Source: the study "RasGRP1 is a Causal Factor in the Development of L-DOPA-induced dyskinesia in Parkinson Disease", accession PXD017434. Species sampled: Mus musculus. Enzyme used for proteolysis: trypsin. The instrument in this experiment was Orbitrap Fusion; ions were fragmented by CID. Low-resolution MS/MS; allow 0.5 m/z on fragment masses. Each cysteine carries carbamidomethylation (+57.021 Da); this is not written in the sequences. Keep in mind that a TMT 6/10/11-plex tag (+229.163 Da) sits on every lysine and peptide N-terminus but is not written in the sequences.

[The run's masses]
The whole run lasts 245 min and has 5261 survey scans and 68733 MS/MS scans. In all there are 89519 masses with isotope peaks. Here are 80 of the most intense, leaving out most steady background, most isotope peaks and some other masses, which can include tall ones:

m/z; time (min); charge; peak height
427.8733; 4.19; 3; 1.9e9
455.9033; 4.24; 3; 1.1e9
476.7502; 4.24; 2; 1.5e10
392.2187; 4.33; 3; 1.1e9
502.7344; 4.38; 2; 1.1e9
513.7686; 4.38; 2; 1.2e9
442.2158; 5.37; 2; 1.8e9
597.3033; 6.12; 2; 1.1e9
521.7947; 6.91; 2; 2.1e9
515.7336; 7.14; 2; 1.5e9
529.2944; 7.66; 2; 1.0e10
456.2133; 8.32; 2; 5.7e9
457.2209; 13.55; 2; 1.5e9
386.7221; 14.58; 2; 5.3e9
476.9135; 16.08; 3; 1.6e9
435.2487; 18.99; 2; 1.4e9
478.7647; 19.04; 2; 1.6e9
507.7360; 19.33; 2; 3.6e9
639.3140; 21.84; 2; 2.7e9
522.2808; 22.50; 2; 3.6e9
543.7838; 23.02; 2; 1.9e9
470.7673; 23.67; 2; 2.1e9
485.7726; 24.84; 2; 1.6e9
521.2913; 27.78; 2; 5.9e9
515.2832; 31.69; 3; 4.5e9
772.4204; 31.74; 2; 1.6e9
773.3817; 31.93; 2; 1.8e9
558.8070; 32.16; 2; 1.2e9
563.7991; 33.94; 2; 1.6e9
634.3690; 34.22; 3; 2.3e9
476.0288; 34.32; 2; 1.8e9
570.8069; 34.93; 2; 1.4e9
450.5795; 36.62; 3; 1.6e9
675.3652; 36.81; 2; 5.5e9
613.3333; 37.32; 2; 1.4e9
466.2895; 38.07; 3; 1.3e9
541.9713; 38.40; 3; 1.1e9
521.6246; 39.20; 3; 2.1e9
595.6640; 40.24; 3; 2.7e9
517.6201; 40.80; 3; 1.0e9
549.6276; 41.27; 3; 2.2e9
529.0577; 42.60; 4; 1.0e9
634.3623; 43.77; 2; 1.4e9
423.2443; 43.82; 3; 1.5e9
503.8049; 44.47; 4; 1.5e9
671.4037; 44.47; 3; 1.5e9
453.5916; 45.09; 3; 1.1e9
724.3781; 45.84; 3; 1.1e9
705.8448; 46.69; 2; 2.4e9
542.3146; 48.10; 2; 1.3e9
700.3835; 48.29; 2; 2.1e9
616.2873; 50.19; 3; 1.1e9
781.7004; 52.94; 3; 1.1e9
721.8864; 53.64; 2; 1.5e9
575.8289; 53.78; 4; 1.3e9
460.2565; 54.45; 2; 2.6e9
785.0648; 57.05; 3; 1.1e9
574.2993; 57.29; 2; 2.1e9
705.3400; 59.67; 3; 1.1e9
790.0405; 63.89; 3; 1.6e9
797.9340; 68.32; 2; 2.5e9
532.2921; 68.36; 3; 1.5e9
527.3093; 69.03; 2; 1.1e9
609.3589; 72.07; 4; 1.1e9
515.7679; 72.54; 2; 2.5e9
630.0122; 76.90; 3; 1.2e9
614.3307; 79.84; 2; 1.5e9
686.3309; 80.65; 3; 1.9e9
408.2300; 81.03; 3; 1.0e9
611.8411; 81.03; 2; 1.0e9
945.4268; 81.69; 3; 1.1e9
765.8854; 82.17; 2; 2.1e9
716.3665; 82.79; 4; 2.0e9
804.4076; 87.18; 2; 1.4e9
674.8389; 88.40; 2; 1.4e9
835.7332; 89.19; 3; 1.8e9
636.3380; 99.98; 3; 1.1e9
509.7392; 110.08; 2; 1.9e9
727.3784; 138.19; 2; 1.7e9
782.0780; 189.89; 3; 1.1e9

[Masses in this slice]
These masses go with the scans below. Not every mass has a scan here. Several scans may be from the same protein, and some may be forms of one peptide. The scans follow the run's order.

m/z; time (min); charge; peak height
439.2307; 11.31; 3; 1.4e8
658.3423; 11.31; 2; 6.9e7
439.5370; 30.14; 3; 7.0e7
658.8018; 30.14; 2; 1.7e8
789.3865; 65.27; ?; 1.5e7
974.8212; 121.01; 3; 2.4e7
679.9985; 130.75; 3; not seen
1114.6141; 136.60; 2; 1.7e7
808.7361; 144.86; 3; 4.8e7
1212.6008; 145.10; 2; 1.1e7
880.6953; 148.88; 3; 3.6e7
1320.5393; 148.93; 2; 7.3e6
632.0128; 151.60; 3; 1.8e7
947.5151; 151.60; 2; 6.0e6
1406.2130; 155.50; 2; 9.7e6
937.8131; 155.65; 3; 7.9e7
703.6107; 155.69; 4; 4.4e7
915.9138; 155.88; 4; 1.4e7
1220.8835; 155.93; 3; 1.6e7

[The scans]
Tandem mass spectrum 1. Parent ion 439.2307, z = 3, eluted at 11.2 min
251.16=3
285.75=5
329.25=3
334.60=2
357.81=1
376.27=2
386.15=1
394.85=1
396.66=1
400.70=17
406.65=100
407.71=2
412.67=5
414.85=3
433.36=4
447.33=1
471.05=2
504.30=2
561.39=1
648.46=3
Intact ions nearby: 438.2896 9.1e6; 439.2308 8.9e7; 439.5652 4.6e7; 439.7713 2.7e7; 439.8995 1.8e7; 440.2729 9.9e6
Assignments: 561.39 y4, 648.46 y5 +S, 251.16 b2++ +RD, 334.60 b3++ +S[Phospho], 285.75 b3-H3PO4++, 329.25 b4-H3PO4++, 433.36 parent-H2O+++
Call: RDS[Phospho]SGGAK (confidence 0.98)
Source protein: 5'-AMP-activated protein kinase subunit beta-1 (Prkab1, Q9R078)

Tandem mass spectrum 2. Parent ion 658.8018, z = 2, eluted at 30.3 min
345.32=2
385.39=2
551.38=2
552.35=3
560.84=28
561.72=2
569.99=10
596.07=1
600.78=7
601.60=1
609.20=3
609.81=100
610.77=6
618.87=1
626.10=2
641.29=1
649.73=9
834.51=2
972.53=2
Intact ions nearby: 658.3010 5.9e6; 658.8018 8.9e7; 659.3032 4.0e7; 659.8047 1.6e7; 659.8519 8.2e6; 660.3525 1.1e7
Assignments: 385.39 y3 +PLR, 552.35 y4 +S[Phospho], 345.32 b1 +D, 551.38 y5-H3PO4, 834.51 b5-H3PO4, 609.81 parent-H3PO4++, 649.73 parent-H2O++
Call: DRS[Phospho]PS[Phospho]PLR (confidence 0.99)
Source protein: Calcium-regulated heat stable protein 1 (Carhsp1, Q9CR86)

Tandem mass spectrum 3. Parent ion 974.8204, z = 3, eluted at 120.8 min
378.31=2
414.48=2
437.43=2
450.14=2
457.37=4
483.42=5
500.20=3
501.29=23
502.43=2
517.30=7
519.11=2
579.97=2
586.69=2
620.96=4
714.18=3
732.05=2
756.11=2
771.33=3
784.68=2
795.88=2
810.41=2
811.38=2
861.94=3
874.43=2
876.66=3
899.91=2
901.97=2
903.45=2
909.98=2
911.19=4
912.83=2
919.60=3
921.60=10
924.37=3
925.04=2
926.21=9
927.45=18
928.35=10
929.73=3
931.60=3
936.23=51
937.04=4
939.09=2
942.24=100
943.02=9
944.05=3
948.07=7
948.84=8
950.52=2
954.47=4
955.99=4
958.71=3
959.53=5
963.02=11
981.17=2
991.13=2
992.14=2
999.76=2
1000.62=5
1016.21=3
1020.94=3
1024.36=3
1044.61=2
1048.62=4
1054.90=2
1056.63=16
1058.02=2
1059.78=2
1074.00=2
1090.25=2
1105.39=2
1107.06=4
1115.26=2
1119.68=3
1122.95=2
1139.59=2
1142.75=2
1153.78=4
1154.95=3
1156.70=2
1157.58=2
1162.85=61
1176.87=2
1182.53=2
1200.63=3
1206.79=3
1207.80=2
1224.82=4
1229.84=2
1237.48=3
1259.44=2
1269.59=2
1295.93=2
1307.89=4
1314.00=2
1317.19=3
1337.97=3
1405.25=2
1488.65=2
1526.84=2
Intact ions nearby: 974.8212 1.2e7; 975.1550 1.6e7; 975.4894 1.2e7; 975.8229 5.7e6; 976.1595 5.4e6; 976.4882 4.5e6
Assignments: 517.30 y5, 874.43 y6 +K, 1048.62 y8 +SS, 1119.68 y9 +A, 1206.79 y10 +S, 861.94 y15++, 926.21 y16++ +E, 1056.63 y18++ +LF, 1162.85 y20++ +PD, 811.38 b5, 924.37 b6 +L, 1200.63 b8 +FE, 501.29 b3-H3PO4, 942.24 parent-H3PO4+++, 502.43 b3-H3PO4 M+1, 1207.80 y10 M+1
Call: TTS[Phospho]PDLFESQSLTSASSKPSSAR (confidence 0.80); or TT[Phospho]SPDLFESQSLTSASSKPSSAR (confidence 0.10); or T[Phospho]TSPDLFESQSLTSASSKPSSAR (confidence 0.05)
The doubt is over which residue is modified.
Source protein: Epsin-2 (Epn2, Q8CHU3)

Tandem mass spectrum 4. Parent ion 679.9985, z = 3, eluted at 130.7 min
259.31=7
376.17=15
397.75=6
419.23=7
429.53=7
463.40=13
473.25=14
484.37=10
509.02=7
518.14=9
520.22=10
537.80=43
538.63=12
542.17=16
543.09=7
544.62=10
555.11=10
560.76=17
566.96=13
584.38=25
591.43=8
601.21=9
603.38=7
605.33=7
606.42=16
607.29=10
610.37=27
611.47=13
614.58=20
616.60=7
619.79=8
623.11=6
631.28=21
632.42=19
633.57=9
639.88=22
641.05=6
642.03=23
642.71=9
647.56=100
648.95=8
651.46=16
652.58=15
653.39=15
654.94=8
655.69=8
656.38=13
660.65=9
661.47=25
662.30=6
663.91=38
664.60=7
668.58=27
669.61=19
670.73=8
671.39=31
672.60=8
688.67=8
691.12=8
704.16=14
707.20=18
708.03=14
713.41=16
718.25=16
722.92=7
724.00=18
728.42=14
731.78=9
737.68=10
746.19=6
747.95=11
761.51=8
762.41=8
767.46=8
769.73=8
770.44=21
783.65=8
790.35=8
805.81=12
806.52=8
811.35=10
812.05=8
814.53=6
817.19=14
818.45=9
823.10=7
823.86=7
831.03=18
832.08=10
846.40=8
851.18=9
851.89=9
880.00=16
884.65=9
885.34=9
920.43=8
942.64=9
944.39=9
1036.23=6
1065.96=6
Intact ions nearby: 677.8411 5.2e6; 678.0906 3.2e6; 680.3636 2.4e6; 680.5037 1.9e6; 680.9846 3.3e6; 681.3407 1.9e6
Assignments: -
Call: unknown

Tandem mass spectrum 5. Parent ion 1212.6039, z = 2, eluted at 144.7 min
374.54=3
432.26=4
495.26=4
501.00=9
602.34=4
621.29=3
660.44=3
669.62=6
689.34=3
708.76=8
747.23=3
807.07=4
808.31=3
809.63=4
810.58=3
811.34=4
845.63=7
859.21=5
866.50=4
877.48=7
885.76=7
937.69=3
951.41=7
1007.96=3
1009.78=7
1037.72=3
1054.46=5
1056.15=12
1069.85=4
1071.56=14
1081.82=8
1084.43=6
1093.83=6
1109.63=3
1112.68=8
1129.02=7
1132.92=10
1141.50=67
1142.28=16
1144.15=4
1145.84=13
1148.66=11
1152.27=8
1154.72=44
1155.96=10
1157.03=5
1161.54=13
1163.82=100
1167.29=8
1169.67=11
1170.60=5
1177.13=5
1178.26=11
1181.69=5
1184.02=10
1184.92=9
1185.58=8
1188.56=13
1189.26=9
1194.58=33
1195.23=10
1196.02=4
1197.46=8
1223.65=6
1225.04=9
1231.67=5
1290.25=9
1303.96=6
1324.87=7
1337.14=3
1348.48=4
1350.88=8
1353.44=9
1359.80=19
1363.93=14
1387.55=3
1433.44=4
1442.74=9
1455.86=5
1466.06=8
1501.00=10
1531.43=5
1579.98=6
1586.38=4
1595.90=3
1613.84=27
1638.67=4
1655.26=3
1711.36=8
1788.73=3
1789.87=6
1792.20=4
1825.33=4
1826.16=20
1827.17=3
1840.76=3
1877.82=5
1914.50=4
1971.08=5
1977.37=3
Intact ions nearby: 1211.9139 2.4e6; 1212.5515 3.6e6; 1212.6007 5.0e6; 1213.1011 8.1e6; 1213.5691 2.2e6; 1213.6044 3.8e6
Assignments: 621.29 y4, 708.76 y5 +S, 809.63 y6 +T, 1009.78 y8 +SL, 1501.00 y12, 1613.84 y13 +L, 1826.16 y15 +PD, 432.26 b2 +TT, 811.34 b5 +S[Phospho]PD, 1071.56 b7 +LF, 1595.90 y13-H2O, 1163.82 parent-H3PO4++, 1827.17 y15 M+1
Call: TTS[Phospho]PDLFESQSLTSASSK (confidence 0.95)
Source protein: Epsin-2 (Epn2, Q8CHU3)

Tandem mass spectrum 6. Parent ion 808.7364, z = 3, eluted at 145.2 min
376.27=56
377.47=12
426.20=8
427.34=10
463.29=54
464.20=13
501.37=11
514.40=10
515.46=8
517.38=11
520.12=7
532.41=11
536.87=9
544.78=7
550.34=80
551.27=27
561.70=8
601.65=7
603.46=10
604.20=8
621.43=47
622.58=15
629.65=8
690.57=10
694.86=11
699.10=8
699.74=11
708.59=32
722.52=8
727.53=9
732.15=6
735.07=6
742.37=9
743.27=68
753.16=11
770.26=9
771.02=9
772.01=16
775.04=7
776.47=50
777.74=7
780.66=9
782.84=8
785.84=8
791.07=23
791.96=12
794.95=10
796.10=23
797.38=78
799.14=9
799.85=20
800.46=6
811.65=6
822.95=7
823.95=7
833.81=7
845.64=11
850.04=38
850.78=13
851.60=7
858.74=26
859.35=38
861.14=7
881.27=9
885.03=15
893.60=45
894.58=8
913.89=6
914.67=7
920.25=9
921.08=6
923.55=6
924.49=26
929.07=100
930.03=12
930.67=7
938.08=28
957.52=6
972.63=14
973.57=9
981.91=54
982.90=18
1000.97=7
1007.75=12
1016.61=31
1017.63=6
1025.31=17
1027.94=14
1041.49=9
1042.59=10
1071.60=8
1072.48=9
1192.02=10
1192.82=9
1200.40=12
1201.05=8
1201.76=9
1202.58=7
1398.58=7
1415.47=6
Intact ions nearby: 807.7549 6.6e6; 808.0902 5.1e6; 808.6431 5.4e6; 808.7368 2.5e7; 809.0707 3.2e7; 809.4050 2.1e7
Assignments: 376.27 y1 +K, 463.29 y2 +S, 550.34 y3 +S, 621.43 y4 +A, 924.49 b6, 1071.60 b7 +F, 708.59 b10++ +ESQ, 859.35 b13++ +SLT, 938.08 b15++ +SA, 981.91 b16++ +S, 1025.31 b17++ +S, 501.37 b3-H3PO4, 1398.58 b10-NH3, 850.04 b13-H2O++, 893.60 b14-H2O++, 929.07 b15-H2O++, 972.63 b16-H2O++, 776.47 parent-H3PO4+++, 464.20 y2 M+1, 551.27 y3 M+1, 622.58 y4 M+1
Call: TTS[Phospho]PDLFESQSLTSASSK (confidence 0.80); or TT[Phospho]SPDLFESQSLTSASSK (confidence 0.15); or T[Phospho]TSPDLFESQSLTSASSK (confidence 0.05)
The doubt is over which residue is modified.
Source protein: Epsin-2 (Epn2, Q8CHU3)

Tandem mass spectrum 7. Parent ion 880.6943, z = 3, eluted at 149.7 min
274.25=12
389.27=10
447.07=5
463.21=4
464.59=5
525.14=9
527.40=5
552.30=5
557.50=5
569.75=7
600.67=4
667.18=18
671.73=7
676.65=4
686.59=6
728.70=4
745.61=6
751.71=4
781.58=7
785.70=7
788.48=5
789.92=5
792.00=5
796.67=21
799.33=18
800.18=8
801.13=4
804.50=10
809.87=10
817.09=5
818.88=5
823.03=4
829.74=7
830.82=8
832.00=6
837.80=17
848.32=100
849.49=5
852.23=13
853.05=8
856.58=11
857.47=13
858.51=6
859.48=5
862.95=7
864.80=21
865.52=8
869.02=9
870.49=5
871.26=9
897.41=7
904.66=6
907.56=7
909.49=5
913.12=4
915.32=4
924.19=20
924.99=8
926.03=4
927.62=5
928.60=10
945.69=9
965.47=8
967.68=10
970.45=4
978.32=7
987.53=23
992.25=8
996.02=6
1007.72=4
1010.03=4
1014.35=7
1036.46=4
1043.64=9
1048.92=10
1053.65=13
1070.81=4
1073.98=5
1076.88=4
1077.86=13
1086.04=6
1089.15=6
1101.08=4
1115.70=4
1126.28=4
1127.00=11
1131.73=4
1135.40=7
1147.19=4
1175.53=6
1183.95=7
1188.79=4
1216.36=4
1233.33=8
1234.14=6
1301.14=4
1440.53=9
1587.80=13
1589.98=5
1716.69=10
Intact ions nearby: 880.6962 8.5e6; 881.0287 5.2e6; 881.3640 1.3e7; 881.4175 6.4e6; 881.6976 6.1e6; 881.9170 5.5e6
Assignments: 274.25 y2 +VR, 389.27 y3 +D, 552.30 y4 +Y, 667.18 y5 +D, 1053.65 y8 +EQE, 557.50 b3 +TPE, 686.59 b4 +E, 928.60 b6 +LE, 1043.64 b7 +D, 1440.53 b10 +DS[Phospho]D, 1587.80 b11 +F, 1716.69 b12 +E, 987.53 b14++ +QE, 1233.33 b18++, 781.58 b5-H2O, 745.61 b11-H3PO4++, 809.87 b12-H3PO4++, 996.02 b15-H3PO4++, 1077.86 b16-H3PO4++, 799.33 y12++ or b5, 848.32 parent-H3PO4+++
Call: TPEELEDDS[Phospho]DFEQEDYDVR (confidence 0.99)
Source protein: Catenin alpha-2 (Ctnna2, Q61301)

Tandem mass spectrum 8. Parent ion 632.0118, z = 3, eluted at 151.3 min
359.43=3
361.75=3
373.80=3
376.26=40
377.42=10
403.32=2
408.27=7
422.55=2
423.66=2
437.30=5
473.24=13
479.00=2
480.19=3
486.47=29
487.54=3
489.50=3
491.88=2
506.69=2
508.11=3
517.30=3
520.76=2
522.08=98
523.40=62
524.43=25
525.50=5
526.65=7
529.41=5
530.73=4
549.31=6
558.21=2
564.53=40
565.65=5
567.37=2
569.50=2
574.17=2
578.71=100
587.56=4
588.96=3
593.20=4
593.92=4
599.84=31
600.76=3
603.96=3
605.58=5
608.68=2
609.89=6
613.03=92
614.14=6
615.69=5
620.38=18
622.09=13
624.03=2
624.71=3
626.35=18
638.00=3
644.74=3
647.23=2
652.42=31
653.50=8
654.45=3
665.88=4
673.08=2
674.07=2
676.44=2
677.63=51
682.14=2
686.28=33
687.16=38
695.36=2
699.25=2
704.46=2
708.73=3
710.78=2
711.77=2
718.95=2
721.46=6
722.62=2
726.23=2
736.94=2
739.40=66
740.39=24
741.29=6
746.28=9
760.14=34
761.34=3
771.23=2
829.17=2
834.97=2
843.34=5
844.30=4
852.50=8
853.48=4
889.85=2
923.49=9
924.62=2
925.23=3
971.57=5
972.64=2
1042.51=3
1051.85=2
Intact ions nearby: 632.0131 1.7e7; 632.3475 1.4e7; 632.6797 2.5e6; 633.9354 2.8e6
Assignments: 376.26 y1 +K, 523.40 y2 +F, 652.42 y3 +E, 739.40 y4 +S, 852.50 y5 +L, 923.49 y6 +A, 843.34 b5, 971.57 b6 +Q, 486.47 b6++, 1042.51 b7 +A, 522.08 b7++, 578.71 b8++ +L, 622.09 b9++ +S, 686.28 b10++ +E, 760.14 b11++ +F, 549.31 b3-H3PO4, 437.30 b6-H3PO4++, 473.24 b7-H3PO4++, 529.41 b8-H3PO4++, 613.03 b9-H2O++, 599.84 parent-H3PO4+++, 626.35 parent-H2O+++, 377.42 y1 M+1, 524.43 y2 M+1, 653.50 y3 M+1, 740.39 y4 M+1, 853.48 y5 M+1, 924.62 y6 M+1, 972.64 b6 M+1
Call: HIS[Phospho]PVQALSEFK (confidence 0.99)
Source protein: Catenin alpha-2 (Ctnna2, Q61301)

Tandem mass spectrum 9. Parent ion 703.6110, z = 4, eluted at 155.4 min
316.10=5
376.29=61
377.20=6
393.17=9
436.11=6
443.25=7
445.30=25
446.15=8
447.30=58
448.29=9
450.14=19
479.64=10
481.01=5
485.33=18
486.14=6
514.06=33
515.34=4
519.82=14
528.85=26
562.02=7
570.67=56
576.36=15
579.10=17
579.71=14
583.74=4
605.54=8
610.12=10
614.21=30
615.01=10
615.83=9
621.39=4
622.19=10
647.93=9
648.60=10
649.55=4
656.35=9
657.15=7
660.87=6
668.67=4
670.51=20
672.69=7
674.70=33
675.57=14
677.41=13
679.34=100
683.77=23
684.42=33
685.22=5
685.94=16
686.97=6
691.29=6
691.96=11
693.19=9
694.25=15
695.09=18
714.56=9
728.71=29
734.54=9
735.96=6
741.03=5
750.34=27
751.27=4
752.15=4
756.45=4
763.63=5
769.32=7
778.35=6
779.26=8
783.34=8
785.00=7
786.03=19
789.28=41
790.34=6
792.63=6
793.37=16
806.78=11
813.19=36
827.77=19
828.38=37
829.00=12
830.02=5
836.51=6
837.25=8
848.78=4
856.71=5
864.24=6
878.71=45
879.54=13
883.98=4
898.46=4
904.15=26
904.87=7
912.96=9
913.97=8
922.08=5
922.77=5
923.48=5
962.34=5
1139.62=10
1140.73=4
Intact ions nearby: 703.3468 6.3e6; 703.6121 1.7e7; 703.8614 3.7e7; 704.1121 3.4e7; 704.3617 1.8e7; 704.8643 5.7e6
Assignments: 376.29 y1 +K, 447.30 y2 +A, 576.36 y3 +E, 691.29 y4 +D, 445.30 y6++ +PT, 528.85 y7++ +S[Phospho], 750.34 y12++, 793.37 y13++ +S, 837.25 y14++ +S, 922.08 y16++ +GI, 898.46 b6, 1139.62 b9 +AGI, 728.71 b13++, 828.38 b15++ +QA, 878.71 b16++ +T, 648.60 b11-H2O++, 714.56 y11++ or b4, 912.96 b17-H3PO4++ or y16-H2O++, 679.34 parent-H3PO4++++, 377.20 y1 M+1, 448.29 y2 M+1, 1140.73 b9 M+1
Call: QVQEAIAGISSAAQATS[Phospho]PTDEAK (confidence 0.90)
Source protein: Catenin alpha-2 (Ctnna2, Q61301)

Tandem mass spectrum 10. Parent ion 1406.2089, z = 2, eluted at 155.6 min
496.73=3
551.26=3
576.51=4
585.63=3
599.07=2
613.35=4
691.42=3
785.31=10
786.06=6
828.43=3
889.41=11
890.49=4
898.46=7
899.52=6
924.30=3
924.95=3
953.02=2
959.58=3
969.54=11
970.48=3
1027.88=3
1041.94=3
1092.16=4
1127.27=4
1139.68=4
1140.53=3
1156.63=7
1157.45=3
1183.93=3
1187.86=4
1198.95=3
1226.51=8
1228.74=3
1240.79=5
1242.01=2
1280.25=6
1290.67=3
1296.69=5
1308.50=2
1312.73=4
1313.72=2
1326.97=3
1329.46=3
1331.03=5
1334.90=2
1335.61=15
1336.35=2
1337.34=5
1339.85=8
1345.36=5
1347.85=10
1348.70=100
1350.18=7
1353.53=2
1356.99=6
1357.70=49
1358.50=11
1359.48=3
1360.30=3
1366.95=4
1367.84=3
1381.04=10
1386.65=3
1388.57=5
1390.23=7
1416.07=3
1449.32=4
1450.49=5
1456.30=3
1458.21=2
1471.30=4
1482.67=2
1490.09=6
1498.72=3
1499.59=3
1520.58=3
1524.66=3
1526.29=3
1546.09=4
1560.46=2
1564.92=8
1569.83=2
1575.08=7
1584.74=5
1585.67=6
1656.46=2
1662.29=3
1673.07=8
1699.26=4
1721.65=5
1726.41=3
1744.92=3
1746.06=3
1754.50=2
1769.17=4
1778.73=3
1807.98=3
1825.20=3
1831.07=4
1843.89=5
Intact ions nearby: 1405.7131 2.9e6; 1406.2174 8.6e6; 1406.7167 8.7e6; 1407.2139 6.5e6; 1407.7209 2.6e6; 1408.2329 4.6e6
Same neutral mass as scan 9, at another charge and at about the same time. The peaks in common include that scan's b6, b9 and y4.
Assignments: 691.42 y4, 889.41 y6 +PT, 1498.72 y12, 1585.67 y13 +S, 785.31 b5, 898.46 b6 +I, 969.54 b7 +A, 1139.68 b9 +GI, 1226.51 b10 +S, 1744.92 y16-H3PO4, 1296.69 b11-NH3, 1357.70 parent-H3PO4++, 890.49 y6 M+1, 970.48 b7 M+1, 1499.59 y12 M+1, 1746.06 y16-H3PO4 M+1
Call: QVQEAIAGISSAAQATS[Phospho]PTDEAK (confidence 0.85); or QVQEAIAGISSAAQAT[Phospho]SPTDEAK (confidence 0.10)
The doubt is over which residue is modified.
Source protein: Catenin alpha-2 (Ctnna2, Q61301)

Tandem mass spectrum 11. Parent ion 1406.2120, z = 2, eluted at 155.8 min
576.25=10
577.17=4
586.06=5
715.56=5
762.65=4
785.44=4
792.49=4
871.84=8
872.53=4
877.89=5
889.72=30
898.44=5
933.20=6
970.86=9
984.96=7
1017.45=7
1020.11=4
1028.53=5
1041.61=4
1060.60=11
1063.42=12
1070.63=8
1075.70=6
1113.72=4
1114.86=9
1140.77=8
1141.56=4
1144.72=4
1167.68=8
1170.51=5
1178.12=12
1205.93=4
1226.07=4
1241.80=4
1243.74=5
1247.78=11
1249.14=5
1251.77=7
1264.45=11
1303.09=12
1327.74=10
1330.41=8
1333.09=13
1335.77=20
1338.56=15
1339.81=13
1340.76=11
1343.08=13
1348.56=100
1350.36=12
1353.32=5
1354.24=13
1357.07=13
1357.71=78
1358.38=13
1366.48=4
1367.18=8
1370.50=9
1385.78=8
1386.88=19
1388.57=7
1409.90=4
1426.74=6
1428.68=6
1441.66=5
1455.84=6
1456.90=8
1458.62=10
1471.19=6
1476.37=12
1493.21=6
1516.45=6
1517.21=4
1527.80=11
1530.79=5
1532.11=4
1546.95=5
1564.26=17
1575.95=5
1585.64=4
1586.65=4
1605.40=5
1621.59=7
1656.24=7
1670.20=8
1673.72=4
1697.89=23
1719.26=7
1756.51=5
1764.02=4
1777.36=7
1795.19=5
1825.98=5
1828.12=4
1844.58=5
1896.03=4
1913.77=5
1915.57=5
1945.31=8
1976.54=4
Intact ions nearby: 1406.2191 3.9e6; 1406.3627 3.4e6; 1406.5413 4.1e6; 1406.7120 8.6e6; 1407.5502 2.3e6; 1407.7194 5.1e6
The same precursor as scan 10 and at about the same time. Recurring here: scan 10's b5, b6, y6 and y13.
Assignments: 576.25 y3 +EAK, 792.49 y5 +TD, 889.72 y6 +P, 1585.64 y13, 1913.77 y17, 1178.12 y21++, 785.44 b5, 898.44 b6 +I, 1455.84 b13, 872.53 y6-NH3, 1338.56 y10-H2O, 1896.03 y17-H2O, 1357.71 parent-H3PO4++, 577.17 y3 M+1, 1586.65 y13 M+1
Call: QVQEAIAGISSAAQATS[Phospho]PTDEAK (confidence 0.80); or QVQEAIAGISSAAQAT[Phospho]SPTDEAK (confidence 0.10)
The doubt is over which residue is modified.
Source protein: Catenin alpha-2 (Ctnna2, Q61301)

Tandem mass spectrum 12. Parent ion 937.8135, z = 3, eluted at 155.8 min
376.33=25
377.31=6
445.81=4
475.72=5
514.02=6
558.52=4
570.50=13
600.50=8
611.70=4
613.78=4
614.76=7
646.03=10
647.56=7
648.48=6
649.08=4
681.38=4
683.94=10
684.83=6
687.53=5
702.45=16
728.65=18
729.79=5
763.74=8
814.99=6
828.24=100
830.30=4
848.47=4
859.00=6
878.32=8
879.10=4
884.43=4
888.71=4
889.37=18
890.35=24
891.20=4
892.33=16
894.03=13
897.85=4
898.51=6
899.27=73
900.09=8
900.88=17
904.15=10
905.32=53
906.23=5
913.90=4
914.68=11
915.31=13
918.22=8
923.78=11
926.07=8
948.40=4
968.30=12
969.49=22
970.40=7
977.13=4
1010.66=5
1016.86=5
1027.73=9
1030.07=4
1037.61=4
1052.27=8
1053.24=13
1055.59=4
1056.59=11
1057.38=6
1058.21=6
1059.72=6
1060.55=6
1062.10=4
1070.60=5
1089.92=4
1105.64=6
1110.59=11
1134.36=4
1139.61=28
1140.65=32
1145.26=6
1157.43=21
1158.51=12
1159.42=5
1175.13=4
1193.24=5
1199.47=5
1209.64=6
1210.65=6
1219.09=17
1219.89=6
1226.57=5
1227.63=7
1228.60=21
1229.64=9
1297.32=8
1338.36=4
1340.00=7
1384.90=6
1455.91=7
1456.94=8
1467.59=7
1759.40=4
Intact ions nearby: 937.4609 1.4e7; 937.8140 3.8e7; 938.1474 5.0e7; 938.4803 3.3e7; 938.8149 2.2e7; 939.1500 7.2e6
The same neutral mass as scan 9, in a different charge state and at about the same time. Recurring here: that scan's b6, b9, b13++, b15++, b16++ and y1.
Assignments: 376.33 y1 +K, 889.37 y6, 1056.59 y7 +S[Phospho], 1157.43 y8 +T, 1228.60 y9 +A, 1227.63 y22++, 898.51 b6, 969.49 b7 +A, 1139.61 b9 +GI, 1226.57 b10 +S, 1384.90 b12 +SA, 1455.91 b13 +A, 728.65 b13++, 828.24 b15++ +QA, 878.32 b16++ +T, 683.94 b12-H2O++, 570.50 b9++ or y8-H2O++, 905.32 parent-H3PO4+++, 377.31 y1 M+1, 970.40 b7 M+1, 1158.51 y8 M+1, 1229.64 y9 M+1
Call: QVQEAIAGISSAAQATS[Phospho]PTDEAK (confidence 0.95)
Source protein: Catenin alpha-2 (Ctnna2, Q61301)

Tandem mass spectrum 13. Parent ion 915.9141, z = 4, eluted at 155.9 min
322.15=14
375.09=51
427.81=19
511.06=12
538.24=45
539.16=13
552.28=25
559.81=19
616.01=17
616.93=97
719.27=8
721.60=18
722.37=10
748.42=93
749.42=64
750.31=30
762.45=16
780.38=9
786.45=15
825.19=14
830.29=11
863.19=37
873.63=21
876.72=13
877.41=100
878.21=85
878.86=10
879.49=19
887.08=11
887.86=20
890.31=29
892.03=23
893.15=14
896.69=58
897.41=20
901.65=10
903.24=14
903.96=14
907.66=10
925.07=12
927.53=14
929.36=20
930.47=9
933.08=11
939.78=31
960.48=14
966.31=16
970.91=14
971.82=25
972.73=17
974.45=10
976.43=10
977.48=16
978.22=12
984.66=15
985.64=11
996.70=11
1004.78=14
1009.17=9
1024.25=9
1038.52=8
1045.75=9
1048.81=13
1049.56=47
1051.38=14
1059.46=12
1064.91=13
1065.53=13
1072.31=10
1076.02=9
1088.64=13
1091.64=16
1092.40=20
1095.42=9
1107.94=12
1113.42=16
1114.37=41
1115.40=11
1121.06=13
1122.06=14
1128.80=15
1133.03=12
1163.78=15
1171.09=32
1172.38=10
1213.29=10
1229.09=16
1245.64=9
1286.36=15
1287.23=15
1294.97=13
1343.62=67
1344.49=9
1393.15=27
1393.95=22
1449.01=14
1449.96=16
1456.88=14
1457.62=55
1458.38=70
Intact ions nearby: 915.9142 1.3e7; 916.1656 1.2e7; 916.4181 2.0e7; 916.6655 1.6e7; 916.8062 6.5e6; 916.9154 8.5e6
Assignments: 322.15 y2 +FR, 538.24 y4 +SE, 748.42 y6 +PI, 877.41 y7 +E, 976.43 y8 +V, 1091.64 y9 +D, 1458.38 y22++, 721.60 b9++, 984.66 b13++, 1113.42 b15++ +EE, 1171.09 b16++ +D, 1457.62 b21++, 1122.06 b16-H3PO4++, 539.16 y4 M+1
Call: LGEESKEPLS[Phospho]DEDEEDNDDVEPISEFR (confidence 0.80); or LGEES[Phospho]KEPLSDEDEEDNDDVEPISEFR (confidence 0.15)
The doubt is over which residue is modified.
Source protein: Methylosome subunit pICln (Clns1a, Q923F1)

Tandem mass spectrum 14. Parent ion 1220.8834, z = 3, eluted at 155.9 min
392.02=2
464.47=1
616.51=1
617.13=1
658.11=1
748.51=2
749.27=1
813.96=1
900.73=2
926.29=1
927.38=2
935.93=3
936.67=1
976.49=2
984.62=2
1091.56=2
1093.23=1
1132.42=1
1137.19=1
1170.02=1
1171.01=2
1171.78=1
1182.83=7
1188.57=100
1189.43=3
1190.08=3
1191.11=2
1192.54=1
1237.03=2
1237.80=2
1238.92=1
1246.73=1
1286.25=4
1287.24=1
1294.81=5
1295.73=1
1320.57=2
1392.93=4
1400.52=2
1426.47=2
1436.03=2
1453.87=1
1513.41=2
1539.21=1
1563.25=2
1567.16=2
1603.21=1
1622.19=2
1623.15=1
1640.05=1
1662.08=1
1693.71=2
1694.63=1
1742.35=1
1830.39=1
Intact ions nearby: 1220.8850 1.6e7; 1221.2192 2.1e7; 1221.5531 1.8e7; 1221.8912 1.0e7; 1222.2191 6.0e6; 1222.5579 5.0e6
Assignments: 1091.56 y9, 1320.57 y11 +ND, 1693.71 y14 +EED, 1567.16 y24++, 1171.01 b16++, 1392.93 b20++, 935.93 b13-H3PO4++, 1188.57 parent-H3PO4+++, 1694.63 y14 M+1
Call: LGEESKEPLS[Phospho]DEDEEDNDDVEPISEFR (confidence 0.60); or LGEES[Phospho]KEPLSDEDEEDNDDVEPISEFR (confidence 0.35)
The doubt is over which residue is modified.
Source protein: Methylosome subunit pICln (Clns1a, Q923F1)

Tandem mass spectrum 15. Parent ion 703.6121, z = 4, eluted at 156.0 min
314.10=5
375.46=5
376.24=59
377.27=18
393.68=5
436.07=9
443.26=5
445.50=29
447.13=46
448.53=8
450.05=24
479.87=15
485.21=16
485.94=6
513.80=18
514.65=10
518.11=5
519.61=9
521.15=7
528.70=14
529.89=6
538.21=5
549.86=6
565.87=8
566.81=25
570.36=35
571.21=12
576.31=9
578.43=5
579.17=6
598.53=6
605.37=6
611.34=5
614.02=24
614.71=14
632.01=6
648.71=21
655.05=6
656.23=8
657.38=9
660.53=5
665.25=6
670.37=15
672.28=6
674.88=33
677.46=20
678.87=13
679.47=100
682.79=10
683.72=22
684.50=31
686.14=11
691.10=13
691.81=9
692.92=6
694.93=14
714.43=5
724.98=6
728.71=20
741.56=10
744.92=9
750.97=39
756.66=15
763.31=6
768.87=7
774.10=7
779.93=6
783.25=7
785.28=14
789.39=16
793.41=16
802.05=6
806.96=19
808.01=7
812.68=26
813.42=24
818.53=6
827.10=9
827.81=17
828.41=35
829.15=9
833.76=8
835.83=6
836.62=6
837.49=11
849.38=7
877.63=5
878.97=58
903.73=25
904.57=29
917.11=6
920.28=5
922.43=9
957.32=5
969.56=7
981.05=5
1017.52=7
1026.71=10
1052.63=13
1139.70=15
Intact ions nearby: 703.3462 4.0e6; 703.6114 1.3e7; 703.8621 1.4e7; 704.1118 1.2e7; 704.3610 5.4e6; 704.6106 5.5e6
Same neutral mass as scan 12, at another charge and at about the same time. The peaks in common include that scan's b7, b9, b13++, b15++ and y1.
Assignments: 376.24 y1 +K, 447.13 y2 +A, 576.31 y3 +E, 793.41 y13++, 922.43 y16++ +GIS, 969.56 b7, 1026.71 b8 +G, 1139.70 b9 +I, 570.36 b9++, 657.38 b11++ +SS, 728.71 b13++ +AA, 828.41 b15++ +QA, 878.97 b16++ +T, 565.87 y9-H3PO4++, 679.47 parent-H3PO4++++, 377.27 y1 M+1
Call: QVQEAIAGISSAAQATS[Phospho]PTDEAK (confidence 0.75); or QVQEAIAGISSAAQATSPT[Phospho]DEAK (confidence 0.15)
The doubt is over which residue is modified.
Source protein: Catenin alpha-2 (Ctnna2, Q61301)

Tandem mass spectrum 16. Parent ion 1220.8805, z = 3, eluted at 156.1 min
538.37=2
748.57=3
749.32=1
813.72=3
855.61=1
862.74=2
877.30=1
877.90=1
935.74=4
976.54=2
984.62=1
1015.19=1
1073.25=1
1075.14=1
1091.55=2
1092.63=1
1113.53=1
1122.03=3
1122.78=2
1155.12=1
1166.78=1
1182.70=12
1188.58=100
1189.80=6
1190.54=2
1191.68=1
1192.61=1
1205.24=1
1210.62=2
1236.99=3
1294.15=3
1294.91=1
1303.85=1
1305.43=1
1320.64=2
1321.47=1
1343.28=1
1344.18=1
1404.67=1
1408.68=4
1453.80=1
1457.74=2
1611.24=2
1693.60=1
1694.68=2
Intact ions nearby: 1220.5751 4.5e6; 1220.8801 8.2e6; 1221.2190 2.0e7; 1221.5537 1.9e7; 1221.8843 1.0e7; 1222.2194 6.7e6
Assignments: 748.57 y6, 1091.55 y9 +DVE, 1182.70 b6, 1408.68 b8 +EP, 813.72 b11-H3PO4++, 935.74 b13-H3PO4++, 1122.03 b16-H3PO4++, 1236.99 b18-H3PO4++, 1294.15 b19-H3PO4++, 1188.58 parent-H3PO4+++, 1092.63 y9 M+1
Call: LGEES[Phospho]KEPLSDEDEEDNDDVEPISEFR (confidence 0.65); or LGEESKEPLS[Phospho]DEDEEDNDDVEPISEFR (confidence 0.35)
The doubt is over which residue is modified.
Source protein: Methylosome subunit pICln (Clns1a, Q923F1)

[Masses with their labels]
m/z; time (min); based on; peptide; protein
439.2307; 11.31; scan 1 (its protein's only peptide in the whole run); RDS[Phospho]SGGAK; Prkab1 (rests on one peptide)
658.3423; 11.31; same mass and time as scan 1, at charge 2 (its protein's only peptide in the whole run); RDS[Phospho]SGGAK; Prkab1 (rests on one peptide)
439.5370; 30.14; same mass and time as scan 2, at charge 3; DRS[Phospho]PS[Phospho]PLR; Carhsp1
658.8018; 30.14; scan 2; DRS[Phospho]PS[Phospho]PLR; Carhsp1
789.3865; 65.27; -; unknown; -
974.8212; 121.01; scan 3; TTS[Phospho]PDLFESQSLTSASSKPSSAR (site uncertain); Epn2
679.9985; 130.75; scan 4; unknown; -
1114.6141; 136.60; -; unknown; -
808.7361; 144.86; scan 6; TTS[Phospho]PDLFESQSLTSASSK (site uncertain); Epn2
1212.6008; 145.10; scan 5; TTS[Phospho]PDLFESQSLTSASSK; Epn2
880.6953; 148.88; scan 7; TPEELEDDS[Phospho]DFEQEDYDVR; Ctnna2
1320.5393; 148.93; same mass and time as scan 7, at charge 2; TPEELEDDS[Phospho]DFEQEDYDVR; Ctnna2
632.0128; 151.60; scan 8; HIS[Phospho]PVQALSEFK; Ctnna2
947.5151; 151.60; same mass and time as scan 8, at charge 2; HIS[Phospho]PVQALSEFK; Ctnna2
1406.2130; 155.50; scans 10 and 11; QVQEAIAGISSAAQATS[Phospho]PTDEAK (site uncertain); Ctnna2
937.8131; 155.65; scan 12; QVQEAIAGISSAAQATS[Phospho]PTDEAK; Ctnna2
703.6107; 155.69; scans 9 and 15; QVQEAIAGISSAAQATS[Phospho]PTDEAK; Ctnna2
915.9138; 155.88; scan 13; LGEESKEPLS[Phospho]DEDEEDNDDVEPISEFR (site uncertain); Clns1a
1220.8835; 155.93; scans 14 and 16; LGEES[Phospho]KEPLSDEDEEDNDDVEPISEFR (site uncertain); Clns1a

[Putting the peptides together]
- Scans 3, 5 and 6: 2 peptides of Epsin-2 (Epn2, Q8CHU3). These scans cover residues 441-463 of its 595 residues.
- Scans 7, 8, 9, 10, 11, 12 and 15: 3 peptides of Catenin alpha-2 (Ctnna2, Q61301). These scans cover residues 246-268, 632-650 and 937-948 of its 953 residues.